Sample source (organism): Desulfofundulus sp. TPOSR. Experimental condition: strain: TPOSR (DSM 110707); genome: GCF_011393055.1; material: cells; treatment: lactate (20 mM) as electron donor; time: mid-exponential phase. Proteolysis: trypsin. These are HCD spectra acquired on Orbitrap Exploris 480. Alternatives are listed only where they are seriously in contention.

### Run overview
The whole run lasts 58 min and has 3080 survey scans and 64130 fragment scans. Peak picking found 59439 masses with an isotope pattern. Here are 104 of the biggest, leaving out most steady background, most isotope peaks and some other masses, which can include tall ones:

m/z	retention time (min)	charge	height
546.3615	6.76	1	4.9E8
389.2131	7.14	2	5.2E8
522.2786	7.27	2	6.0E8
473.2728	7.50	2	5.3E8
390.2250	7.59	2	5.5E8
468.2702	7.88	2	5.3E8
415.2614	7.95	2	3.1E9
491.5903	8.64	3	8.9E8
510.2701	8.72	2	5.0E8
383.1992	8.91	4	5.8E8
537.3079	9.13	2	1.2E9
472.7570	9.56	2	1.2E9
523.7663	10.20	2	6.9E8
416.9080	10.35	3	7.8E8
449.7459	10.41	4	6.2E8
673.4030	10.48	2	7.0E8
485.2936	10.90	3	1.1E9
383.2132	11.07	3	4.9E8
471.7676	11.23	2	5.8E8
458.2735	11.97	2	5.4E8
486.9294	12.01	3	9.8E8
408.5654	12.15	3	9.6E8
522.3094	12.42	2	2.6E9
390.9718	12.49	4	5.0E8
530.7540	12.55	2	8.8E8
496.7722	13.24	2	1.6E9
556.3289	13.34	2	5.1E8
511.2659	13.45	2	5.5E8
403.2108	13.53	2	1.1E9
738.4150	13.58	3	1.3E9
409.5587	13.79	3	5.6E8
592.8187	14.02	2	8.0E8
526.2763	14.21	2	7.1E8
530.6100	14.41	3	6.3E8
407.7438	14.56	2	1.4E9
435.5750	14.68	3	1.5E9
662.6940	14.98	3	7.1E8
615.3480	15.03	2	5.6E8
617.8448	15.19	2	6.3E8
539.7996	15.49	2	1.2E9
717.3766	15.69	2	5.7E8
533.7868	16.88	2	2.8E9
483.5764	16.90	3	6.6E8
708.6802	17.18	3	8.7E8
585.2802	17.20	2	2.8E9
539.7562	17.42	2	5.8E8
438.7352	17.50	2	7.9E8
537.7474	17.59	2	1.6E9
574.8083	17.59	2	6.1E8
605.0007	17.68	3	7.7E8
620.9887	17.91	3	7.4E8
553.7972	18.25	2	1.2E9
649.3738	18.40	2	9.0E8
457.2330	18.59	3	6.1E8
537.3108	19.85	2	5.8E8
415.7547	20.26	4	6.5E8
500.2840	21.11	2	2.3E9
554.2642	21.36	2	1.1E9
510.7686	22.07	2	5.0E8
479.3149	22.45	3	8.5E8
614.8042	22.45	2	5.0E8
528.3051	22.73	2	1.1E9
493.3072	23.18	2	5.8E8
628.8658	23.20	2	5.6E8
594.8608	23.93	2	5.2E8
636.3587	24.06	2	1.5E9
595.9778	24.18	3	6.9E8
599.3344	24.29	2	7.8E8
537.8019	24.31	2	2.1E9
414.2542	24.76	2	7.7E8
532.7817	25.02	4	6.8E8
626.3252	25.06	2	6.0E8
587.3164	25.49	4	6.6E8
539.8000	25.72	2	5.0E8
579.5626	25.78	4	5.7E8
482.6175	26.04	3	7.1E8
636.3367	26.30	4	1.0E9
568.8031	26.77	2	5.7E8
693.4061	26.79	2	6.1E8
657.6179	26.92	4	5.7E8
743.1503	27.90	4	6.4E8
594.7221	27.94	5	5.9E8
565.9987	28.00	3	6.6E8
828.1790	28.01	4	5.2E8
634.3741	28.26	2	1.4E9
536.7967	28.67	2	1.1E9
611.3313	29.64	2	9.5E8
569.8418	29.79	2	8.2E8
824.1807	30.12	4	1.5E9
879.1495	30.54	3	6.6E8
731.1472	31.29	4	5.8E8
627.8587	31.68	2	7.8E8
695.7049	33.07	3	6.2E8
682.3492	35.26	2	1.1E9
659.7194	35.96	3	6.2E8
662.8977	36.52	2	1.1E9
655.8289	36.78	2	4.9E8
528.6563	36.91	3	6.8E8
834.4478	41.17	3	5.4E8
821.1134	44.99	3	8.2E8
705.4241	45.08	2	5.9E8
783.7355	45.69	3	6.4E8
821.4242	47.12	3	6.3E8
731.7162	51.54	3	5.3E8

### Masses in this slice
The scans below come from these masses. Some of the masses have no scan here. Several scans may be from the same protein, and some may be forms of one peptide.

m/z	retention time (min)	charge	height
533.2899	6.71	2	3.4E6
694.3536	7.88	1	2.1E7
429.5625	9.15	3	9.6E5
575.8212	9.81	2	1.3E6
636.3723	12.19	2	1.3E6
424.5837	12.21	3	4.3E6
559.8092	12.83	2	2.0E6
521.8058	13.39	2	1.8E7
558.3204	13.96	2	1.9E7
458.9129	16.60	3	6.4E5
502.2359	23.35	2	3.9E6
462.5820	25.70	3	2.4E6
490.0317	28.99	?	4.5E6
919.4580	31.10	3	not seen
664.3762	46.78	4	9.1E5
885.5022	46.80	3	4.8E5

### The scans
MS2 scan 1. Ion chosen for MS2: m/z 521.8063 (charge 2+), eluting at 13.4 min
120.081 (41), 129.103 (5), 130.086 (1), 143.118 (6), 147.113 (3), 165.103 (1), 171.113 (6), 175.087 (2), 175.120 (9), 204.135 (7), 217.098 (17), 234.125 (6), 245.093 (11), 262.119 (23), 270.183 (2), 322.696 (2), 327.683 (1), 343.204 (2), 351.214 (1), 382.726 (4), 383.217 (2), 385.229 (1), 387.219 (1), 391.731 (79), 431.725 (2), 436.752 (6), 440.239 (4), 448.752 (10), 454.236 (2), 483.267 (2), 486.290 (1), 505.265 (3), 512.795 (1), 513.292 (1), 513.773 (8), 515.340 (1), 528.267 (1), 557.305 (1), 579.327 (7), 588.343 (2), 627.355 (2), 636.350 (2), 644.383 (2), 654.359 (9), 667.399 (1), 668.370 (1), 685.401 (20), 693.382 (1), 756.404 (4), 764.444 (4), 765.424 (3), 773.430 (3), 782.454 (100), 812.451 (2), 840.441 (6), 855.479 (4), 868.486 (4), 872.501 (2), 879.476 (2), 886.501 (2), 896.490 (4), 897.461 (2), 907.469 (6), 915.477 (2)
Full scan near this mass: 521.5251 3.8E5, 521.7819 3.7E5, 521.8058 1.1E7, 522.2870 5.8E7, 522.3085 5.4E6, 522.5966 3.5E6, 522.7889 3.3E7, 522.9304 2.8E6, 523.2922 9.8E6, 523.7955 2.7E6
Suggested sequence: AVVEEIARR
Reliability: 85%
Runners-up: n/a
From: Protein translocase subunit SecA (secA, A0A1M6BYY3, Desulfofundulus thermosubterraneus)
Peak labels: 143.118: a(2), 171.113: b(2), 175.120: y(1), 270.183: b(3), 322.696: y(5)²⁺, 385.229: y(3)-NH3, 387.219: y(6)²⁺, 436.752: y(7)²⁺, 486.290: y(8)²⁺, 512.795: p-H2O²⁺, 513.292: p-NH3²⁺, 515.340: y(4), 528.267: b(5), 627.355: y(5)-NH3, 644.383: y(5), 756.404: y(6)-NH3, 773.430: y(6), 855.479: y(7)-NH3, 868.486: b(8), 872.501: y(7)

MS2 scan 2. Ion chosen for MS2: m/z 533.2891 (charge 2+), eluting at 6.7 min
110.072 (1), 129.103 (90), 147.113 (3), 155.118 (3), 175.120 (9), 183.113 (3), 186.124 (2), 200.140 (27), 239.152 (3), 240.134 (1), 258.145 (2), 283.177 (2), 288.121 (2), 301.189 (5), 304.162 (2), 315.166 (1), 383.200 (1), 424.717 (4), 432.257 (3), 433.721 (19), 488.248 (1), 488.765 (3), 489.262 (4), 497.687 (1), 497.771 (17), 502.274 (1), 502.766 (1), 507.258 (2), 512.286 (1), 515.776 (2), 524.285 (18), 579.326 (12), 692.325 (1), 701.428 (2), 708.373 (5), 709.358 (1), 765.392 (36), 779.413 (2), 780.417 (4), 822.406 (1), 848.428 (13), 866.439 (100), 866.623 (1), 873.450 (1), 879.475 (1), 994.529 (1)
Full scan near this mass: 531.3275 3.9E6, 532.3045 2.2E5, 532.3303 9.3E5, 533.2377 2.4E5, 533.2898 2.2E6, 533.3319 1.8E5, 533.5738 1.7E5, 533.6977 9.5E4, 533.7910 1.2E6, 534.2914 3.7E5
Suggested sequence: AKTGEFKER
Reliability: 99%
Runners-up: n/a
From: Protein translocase subunit SecA (secA, A0A1M6BYY3, Desulfofundulus thermosubterraneus)
Peak labels: 175.120: y(1), 183.113: b(2)-NH3, 200.140: b(2), 240.134: internal-KE-H2O, 258.145: internal-KE, 283.177: b(3)-H2O, 288.121: internal-TGE, 301.189: b(3), 304.162: y(2), 383.200: y(6)²⁺, 424.717: y(7)-H2O²⁺, 432.257: y(3), 433.721: y(7)²⁺, 488.765: y(8)-H2O²⁺, 489.262: y(8)-NH3²⁺, 497.771: y(8)²⁺, 524.285: p-H2O²⁺, 579.326: y(4), 708.373: y(5), 765.392: y(6), 848.428: y(7)-H2O, 866.439: y(7), 873.450: b(8)-H2O, 994.529: y(8)

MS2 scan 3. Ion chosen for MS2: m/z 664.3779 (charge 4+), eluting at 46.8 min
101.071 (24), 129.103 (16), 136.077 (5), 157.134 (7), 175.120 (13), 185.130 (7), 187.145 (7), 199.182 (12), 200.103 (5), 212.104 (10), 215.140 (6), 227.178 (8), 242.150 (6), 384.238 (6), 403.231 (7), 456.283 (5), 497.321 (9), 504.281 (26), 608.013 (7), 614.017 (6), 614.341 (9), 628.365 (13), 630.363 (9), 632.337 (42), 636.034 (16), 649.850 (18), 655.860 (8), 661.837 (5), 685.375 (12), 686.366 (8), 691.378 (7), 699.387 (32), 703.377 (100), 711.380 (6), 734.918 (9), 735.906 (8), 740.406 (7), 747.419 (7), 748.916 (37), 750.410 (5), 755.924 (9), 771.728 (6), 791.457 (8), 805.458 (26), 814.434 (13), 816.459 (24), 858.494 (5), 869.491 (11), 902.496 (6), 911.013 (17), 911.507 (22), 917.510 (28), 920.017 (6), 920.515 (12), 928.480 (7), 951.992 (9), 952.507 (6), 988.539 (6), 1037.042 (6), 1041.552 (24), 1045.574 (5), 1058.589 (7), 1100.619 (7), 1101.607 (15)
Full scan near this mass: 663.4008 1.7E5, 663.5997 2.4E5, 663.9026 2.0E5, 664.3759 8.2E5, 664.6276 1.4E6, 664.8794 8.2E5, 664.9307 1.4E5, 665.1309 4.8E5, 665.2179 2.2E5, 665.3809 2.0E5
Suggested sequence: RQVLMGENLKEVVLQTIAQTVER
Reliability: 99%
Runners-up: n/a
From: Protein translocase subunit SecA (secA, A0A1M6BYY3, Desulfofundulus thermosubterraneus)
Peak labels: 101.071: immonium Q, 157.134: internal-IA-CO, 175.120: y(1), 185.130: internal-IA, 187.145: internal-TI-CO, 200.103: internal-AQ, 215.140: internal-TI, 242.150: internal-LQ, 384.238: b(3), 403.231: y(3), 456.283: internal-KEVV, 497.321: b(4), 504.281: y(4), 628.365: b(5), 632.337: y(5), 649.850: b(11)²⁺, 685.375: b(6), 699.387: b(12)²⁺, 703.377: y(6), 734.918: y(13)-NH3²⁺, 740.406: b(13)-NH3²⁺, 748.916: b(13)²⁺, 805.458: b(14)²⁺, 814.434: b(7), 816.459: y(7), 869.491: b(15)²⁺, 911.013: b(16)-H2O²⁺, 911.507: b(16)-NH3²⁺, 917.510: y(8), 920.017: b(16)²⁺, 920.515: b(16)²⁺ isotope, 928.480: b(8), 1041.552: b(9), 1045.574: y(9)

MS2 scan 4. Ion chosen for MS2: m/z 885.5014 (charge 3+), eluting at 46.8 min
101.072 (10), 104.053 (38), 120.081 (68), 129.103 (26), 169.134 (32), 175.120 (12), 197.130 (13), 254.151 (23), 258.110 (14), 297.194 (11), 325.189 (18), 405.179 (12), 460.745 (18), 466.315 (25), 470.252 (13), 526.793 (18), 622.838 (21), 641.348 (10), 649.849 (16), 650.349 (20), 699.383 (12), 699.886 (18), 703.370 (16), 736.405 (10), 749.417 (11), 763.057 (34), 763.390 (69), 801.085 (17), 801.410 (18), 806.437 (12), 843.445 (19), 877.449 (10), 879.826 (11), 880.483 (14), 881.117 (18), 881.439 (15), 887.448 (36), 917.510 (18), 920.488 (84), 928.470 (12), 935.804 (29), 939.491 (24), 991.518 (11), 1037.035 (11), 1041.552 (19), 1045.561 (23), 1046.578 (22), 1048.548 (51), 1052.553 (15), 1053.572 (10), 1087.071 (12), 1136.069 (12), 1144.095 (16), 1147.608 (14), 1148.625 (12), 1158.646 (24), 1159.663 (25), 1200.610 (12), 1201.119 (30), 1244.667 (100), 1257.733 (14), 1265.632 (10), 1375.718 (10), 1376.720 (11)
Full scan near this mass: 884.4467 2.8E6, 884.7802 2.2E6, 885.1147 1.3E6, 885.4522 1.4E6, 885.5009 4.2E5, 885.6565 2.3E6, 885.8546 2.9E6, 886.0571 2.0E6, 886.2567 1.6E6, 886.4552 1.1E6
Same neutral mass as scan 3, in a different charge state and at about the same time. Recurring here: scan 3's b(8), b(9), b(11)²⁺, b(12)²⁺, y(1), y(6), y(8) and y(9).
Suggested sequence: RQVLMGENLKEVVLQTIAQTVER
Reliability: 90%
Runners-up: n/a
From: Protein translocase subunit SecA (secA, A0A1M6BYY3, Desulfofundulus thermosubterraneus)
Peak labels: 101.072: immonium Q, 104.053: immonium M, 175.120: y(1), 649.849: b(11)²⁺, 650.349: b(11)²⁺ isotope, 699.383: b(12)²⁺, 699.886: b(12)²⁺ isotope, 703.370: y(6), 879.826: p-NH3³⁺, 917.510: y(8), 928.470: b(8), 1041.552: b(9), 1045.561: y(9), 1158.646: y(10), 1257.733: y(11)

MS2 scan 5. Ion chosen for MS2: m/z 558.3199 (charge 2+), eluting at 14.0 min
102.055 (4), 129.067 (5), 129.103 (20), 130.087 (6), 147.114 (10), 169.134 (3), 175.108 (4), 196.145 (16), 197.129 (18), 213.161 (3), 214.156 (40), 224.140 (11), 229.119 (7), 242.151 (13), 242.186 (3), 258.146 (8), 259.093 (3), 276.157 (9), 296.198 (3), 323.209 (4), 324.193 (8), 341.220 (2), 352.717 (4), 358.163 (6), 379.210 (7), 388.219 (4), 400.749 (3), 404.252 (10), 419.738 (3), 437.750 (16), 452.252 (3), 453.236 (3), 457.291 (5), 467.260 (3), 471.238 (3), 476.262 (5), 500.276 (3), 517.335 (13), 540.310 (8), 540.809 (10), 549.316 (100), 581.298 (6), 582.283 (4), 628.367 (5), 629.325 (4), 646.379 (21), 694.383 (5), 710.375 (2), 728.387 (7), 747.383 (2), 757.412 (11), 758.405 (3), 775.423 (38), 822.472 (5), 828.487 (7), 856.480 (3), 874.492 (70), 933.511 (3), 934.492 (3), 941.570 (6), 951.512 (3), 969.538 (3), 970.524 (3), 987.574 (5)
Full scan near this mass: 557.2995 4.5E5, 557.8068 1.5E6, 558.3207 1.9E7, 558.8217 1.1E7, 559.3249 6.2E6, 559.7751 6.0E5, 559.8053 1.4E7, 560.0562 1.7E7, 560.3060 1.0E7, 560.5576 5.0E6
Suggested sequence: QIVEELKEK
Reliability: 99%
Runners-up: n/a
From: Protein translocase subunit SecA (secA, A0A1M6BYY3, Desulfofundulus thermosubterraneus)
Peak labels: 102.055: immonium E, 129.103: y(1)-H2O, 130.087: y(1)-NH3, 147.114: y(1), 213.161: internal-IV, 214.156: a(2), 224.140: b(2)-H2O, 229.119: internal-VE, 242.151: b(2), 242.186: internal-LK, 258.146: y(2)-H2O, 259.093: internal-EE, 276.157: y(2), 323.209: b(3)-H2O, 324.193: b(3)-NH3, 341.220: b(3), 358.163: internal-VEE, 379.210: y(6)-H2O²⁺, 388.219: y(6)²⁺, 404.252: y(3), 437.750: y(7)²⁺, 452.252: b(4)-H2O, 453.236: b(4)-NH3, 476.262: b(8)-H2O²⁺, 500.276: internal-EELK, 517.335: y(4), 549.316: p-H2O²⁺, 581.298: b(5)-H2O, 582.283: b(5)-NH3, 628.367: y(5)-H2O, 646.379: y(5), 694.383: b(6)-H2O, 757.412: y(6)-H2O, 775.423: y(6), 822.472: b(7)-H2O, 856.480: y(7)-H2O, 874.492: y(7), 951.512: b(8)-H2O, 969.538: b(8), 987.574: y(8)

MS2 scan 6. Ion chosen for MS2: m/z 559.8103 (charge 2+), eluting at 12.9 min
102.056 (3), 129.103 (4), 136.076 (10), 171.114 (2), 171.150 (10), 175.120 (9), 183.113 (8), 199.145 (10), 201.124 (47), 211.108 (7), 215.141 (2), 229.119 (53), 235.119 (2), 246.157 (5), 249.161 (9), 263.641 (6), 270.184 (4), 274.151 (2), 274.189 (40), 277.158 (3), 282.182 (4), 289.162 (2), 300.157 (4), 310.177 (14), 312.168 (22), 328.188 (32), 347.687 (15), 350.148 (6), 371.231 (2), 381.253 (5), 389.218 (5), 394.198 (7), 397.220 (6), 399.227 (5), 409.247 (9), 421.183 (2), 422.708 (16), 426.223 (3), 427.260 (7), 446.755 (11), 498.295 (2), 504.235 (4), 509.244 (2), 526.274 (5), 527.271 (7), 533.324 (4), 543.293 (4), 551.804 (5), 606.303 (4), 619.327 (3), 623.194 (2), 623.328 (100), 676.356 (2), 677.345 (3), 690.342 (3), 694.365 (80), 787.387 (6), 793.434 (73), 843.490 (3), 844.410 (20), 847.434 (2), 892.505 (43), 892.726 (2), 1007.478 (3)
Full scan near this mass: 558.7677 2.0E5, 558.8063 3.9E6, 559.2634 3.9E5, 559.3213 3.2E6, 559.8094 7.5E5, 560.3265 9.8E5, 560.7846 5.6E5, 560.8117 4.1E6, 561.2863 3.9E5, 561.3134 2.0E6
Suggested sequence: K[Acetyl]DLPDVVYK
Reliability: 25%
Runners-up: n/a
From: a variant or close relative of Protein translocase subunit SecA (secA, A0A1M6BYY3, Desulfofundulus thermosubterraneus), if the peptide is right
Peak labels: 129.103: y(1)-H2O, 136.076: immonium Y, 310.177: y(2), 371.231: a(3), 399.227: b(3), 409.247: y(3)
Probable second peptide in the scan: LYGPYTHGGR, 2+, precursor 560.78. Ions: 175.120: y(1), 277.158: b(2), 289.162: y(3), 426.223: y(4), 527.271: y(5), 787.387: y(7), 844.410: y(8), 1007.478: y(9)

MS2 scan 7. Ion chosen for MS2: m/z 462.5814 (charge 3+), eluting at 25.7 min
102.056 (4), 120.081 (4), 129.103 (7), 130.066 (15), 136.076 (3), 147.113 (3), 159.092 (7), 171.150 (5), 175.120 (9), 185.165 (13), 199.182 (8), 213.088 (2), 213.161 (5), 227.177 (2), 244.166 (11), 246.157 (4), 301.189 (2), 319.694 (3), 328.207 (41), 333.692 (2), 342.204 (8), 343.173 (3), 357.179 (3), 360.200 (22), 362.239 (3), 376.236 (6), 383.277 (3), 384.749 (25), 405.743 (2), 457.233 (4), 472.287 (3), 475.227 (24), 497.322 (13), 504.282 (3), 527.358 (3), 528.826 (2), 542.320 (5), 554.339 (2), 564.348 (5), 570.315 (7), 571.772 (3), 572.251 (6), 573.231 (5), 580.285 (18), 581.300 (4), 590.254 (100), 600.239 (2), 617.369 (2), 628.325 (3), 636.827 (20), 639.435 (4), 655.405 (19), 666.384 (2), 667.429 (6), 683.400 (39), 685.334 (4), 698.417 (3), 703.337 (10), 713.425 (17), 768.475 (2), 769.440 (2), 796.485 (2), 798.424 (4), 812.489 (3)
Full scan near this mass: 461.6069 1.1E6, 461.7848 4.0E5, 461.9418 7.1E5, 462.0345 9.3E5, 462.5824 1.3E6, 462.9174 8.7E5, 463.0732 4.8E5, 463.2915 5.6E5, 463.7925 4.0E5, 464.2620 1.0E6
Suggested sequence: LLRNWLDDNAR
Reliability: 99%
Runners-up: n/a
From: Protein translocase subunit SecA (secA, A0A1M6BYY3, Desulfofundulus thermosubterraneus)
Peak labels: 159.092: immonium W, 175.120: y(1), 199.182: a(2), 227.177: b(2), 246.157: y(2), 333.692: b(5)-NH3²⁺, 342.204: b(5)²⁺, 343.173: y(3)-NH3, 360.200: y(3), 383.277: b(3), 457.233: internal-RNW, 475.227: y(4), 497.322: b(4), 570.315: internal-LRNW, 571.772: y(9)-NH3²⁺, 573.231: y(5)-NH3, 580.285: y(9)²⁺, 590.254: y(5), 636.827: y(10)²⁺, 655.405: a(5), 683.400: b(5), 685.334: y(6)-H2O, 703.337: y(6), 796.485: b(6)

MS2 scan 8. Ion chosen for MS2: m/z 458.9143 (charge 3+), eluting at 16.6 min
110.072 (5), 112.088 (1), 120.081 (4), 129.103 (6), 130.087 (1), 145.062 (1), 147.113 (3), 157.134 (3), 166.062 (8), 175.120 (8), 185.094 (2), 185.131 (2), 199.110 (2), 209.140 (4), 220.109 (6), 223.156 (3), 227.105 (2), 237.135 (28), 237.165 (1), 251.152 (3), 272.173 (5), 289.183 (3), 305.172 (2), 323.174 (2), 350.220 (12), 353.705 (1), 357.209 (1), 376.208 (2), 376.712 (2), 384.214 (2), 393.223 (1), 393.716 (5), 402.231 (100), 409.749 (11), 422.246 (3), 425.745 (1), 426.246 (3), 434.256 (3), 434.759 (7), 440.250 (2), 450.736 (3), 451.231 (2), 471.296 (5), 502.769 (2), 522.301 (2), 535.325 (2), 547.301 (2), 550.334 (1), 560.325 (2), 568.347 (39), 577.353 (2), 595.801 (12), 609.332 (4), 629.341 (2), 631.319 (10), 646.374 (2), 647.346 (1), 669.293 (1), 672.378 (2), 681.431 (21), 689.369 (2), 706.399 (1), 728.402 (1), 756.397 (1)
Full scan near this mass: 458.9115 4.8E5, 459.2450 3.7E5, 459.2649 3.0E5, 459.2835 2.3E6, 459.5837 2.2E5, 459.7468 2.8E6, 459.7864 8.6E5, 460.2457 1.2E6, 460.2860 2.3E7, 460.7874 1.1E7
Suggested sequence: LAADRNPDFTVR
Reliability: 90%
Runners-up: n/a
From: DUF3883 domain-containing protein (GFC01_12355, A0A6N7ISX4, Desulfofundulus thermobenzoicus)
Peak labels: 112.088: immonium R-NH3, 120.081: immonium F, 157.134: a(2), 175.120: y(1), 185.131: b(2), 502.769: y(8)²⁺, 522.301: y(4), 595.801: y(10)²⁺, 631.319: y(11)²⁺

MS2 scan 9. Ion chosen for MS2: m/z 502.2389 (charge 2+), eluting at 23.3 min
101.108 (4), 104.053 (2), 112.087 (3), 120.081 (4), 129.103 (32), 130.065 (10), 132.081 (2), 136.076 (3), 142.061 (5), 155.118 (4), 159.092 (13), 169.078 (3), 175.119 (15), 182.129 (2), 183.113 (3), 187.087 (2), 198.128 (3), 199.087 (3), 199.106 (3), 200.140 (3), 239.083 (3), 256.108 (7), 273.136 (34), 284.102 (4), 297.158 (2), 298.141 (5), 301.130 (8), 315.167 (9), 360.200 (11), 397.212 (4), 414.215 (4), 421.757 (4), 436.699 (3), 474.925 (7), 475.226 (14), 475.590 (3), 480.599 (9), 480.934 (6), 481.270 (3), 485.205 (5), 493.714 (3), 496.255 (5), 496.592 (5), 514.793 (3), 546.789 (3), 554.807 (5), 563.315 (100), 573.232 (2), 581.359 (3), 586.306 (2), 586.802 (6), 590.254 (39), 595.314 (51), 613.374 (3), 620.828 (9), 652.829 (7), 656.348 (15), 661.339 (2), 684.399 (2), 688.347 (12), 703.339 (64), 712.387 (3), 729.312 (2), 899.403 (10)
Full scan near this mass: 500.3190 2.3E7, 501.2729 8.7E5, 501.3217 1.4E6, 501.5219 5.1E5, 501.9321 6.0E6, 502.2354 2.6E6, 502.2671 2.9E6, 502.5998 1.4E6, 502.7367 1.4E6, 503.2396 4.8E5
Against scan 7, the neutral mass is about 382.26 Da lighter. Recurring here: scan 7's y(1), y(3), y(4), y(5) and y(6).
Suggested sequence: NWLDDNAR
Reliability: 90%
Runners-up: n/a
From: Protein translocase subunit SecA (secA, A0A1M6BYY3, Desulfofundulus thermosubterraneus)
Peak labels: 112.087: immonium R-NH3, 159.092: immonium W, 175.119: y(1), 273.136: a(2), 284.102: b(2)-NH3, 301.130: b(2), 360.200: y(3), 414.215: b(3), 436.699: y(7)-NH3²⁺, 475.226: y(4), 573.232: y(5)-NH3, 590.254: y(5), 703.339: y(6)

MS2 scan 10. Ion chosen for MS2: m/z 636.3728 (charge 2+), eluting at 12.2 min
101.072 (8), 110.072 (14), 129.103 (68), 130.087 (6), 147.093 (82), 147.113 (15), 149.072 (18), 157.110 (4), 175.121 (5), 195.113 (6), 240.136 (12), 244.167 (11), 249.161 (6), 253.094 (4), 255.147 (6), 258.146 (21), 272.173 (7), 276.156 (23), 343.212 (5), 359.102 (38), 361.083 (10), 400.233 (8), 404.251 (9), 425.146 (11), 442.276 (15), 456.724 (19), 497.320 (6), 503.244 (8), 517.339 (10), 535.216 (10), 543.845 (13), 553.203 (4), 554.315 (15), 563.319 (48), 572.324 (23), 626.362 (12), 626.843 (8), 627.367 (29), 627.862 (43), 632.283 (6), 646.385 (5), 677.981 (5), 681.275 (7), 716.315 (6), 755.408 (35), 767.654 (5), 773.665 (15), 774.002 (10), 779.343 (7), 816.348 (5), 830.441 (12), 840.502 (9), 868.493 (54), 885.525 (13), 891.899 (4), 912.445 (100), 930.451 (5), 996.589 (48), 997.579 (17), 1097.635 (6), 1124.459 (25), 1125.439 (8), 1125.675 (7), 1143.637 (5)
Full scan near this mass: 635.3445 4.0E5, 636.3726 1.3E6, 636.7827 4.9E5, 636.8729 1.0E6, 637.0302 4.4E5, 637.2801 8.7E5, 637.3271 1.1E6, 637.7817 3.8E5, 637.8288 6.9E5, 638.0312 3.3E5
Against scan 5, the neutral mass is about 156.11 Da heavier. The peaks in common include scan 5's y(1), y(2), y(3), y(4) and y(5). Shifted by that mass: scan 5's b(3) to 497.320 (b(4) here).
Suggested sequence: RQIVEELKEK
Reliability: 99%
Runners-up: n/a
From: Protein translocase subunit SecA (secA, A0A1M6BYY3, Desulfofundulus thermosubterraneus)
Peak labels: 101.072: immonium Q, 129.103: y(1)-H2O, 130.087: y(1)-NH3, 147.113: y(1), 258.146: y(2)-H2O, 276.156: y(2), 404.251: y(3), 497.320: b(4), 517.339: y(4), 554.315: b(9)-H2O²⁺, 563.319: b(9)²⁺, 626.362: b(5), 627.367: p-H2O²⁺, 627.862: p-NH3²⁺, 646.385: y(5), 755.408: b(6), 840.502: a(7), 868.493: b(7), 996.589: b(8), 1097.635: y(9)-H2O

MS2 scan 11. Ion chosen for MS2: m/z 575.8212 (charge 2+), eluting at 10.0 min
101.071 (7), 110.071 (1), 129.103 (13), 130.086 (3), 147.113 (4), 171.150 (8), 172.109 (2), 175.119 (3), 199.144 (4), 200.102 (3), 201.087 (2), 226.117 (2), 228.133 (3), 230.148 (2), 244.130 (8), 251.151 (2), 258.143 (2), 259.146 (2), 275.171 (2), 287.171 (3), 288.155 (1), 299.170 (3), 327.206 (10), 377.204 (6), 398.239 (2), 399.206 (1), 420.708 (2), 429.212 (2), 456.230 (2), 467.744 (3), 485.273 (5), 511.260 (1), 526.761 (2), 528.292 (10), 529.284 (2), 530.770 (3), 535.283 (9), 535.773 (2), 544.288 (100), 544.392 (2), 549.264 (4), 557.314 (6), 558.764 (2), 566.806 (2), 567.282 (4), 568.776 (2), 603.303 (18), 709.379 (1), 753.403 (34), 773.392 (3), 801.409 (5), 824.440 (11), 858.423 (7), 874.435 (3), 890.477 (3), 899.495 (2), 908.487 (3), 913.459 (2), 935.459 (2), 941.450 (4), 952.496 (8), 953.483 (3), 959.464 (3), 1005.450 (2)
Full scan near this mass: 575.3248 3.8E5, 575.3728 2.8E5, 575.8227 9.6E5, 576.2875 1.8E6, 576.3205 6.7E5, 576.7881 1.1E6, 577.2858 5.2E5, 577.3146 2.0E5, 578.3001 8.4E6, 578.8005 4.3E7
Suggested sequence: VVQAPQPQQR
Reliability: 98%
Runners-up: n/a
From: Protein translocase subunit SecA (secA, A0A1M6BYY3, Desulfofundulus thermosubterraneus)
Peak labels: 101.071: immonium Q, 171.150: a(2), 175.119: y(1), 199.144: b(2), 299.170: internal-VQA, 327.206: b(3), 377.204: y(6)²⁺, 398.239: b(4), 511.260: y(4)-NH3, 528.292: y(4), 566.806: p-H2O²⁺, 753.403: y(6), 824.440: y(7), 935.459: y(8)-NH3, 952.496: y(8)

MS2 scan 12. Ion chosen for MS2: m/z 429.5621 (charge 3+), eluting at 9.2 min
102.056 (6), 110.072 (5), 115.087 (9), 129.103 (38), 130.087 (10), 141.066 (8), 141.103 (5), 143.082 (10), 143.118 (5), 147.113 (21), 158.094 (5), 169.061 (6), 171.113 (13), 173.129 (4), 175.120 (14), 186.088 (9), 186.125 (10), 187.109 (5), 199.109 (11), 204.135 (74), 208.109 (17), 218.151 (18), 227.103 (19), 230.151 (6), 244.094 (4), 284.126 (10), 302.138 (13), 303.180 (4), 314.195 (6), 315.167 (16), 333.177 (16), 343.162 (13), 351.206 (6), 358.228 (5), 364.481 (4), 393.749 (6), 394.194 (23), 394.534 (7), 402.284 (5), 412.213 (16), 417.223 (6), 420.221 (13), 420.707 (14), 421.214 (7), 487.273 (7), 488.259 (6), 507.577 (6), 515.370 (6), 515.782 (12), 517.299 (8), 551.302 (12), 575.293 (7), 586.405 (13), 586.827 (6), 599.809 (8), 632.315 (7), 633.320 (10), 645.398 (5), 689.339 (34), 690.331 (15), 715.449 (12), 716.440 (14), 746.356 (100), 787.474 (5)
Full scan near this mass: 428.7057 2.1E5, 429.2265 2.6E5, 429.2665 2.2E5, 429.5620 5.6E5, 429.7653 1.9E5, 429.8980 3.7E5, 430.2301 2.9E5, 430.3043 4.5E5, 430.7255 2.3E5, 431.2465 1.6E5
Suggested sequence: ANAGDAAAKGELAK
Reliability: 99%
Runners-up: n/a
From: DUF3883 domain-containing protein (GFC01_12355, A0A6N7ISX4, Desulfofundulus thermobenzoicus)
Peak labels: 102.056: immonium E, 129.103: y(1)-H2O, 130.087: y(1)-NH3, 147.113: y(1), 158.094: a(2), 169.061: b(2)-NH3, 186.088: b(2), 218.151: y(2), 314.195: y(6)-H2O²⁺, 487.273: y(10)²⁺, 515.782: y(11)²⁺, 517.299: y(5), 551.302: y(12)²⁺, 599.809: y(13)-NH3²⁺, 645.398: y(6), 716.440: y(7), 787.474: y(8)

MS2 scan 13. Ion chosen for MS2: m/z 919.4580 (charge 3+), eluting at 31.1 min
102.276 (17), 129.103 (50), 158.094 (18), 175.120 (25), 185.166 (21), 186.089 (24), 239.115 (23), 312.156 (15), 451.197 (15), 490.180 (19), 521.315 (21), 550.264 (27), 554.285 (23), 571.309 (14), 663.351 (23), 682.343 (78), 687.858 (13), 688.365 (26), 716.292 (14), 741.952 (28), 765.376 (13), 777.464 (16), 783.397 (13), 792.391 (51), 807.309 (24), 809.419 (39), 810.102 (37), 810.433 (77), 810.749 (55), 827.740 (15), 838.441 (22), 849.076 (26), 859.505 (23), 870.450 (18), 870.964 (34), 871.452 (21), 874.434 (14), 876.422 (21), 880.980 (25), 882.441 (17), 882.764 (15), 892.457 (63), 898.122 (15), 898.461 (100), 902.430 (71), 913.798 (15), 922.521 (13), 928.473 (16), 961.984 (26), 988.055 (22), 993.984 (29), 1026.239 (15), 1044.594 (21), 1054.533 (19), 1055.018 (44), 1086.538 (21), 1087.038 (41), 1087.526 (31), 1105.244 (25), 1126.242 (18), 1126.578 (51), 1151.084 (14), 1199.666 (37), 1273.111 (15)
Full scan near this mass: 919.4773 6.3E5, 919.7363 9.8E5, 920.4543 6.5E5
Suggested sequence: IVDEKWMDHLDAM[Oxidation]DQLREGIGLR
Reliability: 90%
Runners-up: n/a
From: Protein translocase subunit SecA (secA, A0A1M6BYY3, Desulfofundulus thermosubterraneus)
Peak labels: 158.094: y(1)-NH3, 175.120: y(1), 185.166: a(2), 521.315: y(9)²⁺, 687.858: y(12)²⁺, 870.450: y(15)²⁺, 898.122: p-CH4SO³⁺, 902.430: b(7), 913.798: p-NH3³⁺, 1054.533: y(18)-CH4SO²⁺, 1086.538: y(18)²⁺, 1087.038: y(18)²⁺ isotope

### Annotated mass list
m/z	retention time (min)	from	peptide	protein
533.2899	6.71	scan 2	AKTGEFKER	secA
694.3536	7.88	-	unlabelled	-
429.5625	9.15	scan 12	ANAGDAAAKGELAK	DUF3883 domain-containing protein (A0A6N7ISX4)
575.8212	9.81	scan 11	VVQAPQPQQR	secA
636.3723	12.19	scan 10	RQIVEELKEK	secA
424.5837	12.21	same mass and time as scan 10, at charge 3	RQIVEELKEK	secA
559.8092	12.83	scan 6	K[Acetyl]DLPDVVYK (only a guess)	a variant or close relative of secA, if the peptide is right
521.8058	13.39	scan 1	AVVEEIARR	secA
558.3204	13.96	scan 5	QIVEELKEK	secA
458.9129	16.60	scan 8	LAADRNPDFTVR	DUF3883 domain-containing protein (A0A6N7ISX4)
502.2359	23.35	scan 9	NWLDDNAR	secA
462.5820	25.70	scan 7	LLRNWLDDNAR	secA
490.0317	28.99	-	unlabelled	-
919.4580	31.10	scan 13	IVDEKWMDHLDAM[Oxidation]DQLREGIGLR	secA
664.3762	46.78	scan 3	RQVLMGENLKEVVLQTIAQTVER	secA
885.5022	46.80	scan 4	RQVLMGENLKEVVLQTIAQTVER	secA

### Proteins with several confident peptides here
- Scans 1, 2, 3, 4, 5, 7, 9, 10, 11 and 13: 9 peptides of Protein translocase subunit SecA (secA, A0A1M6BYY3, Desulfofundulus thermosubterraneus). These scans cover residues 4-14, 43-51, 417-425, 659-681, 726-735, 763-785 and 824-833 of its 879 residues. Scan 6 may belong here too.
- Scans 8 and 12: 2 peptides of DUF3883 domain-containing protein (GFC01_12355, A0A6N7ISX4, Desulfofundulus thermobenzoicus). These scans cover residues 274-285 and 1011-1024 of its 1207 residues.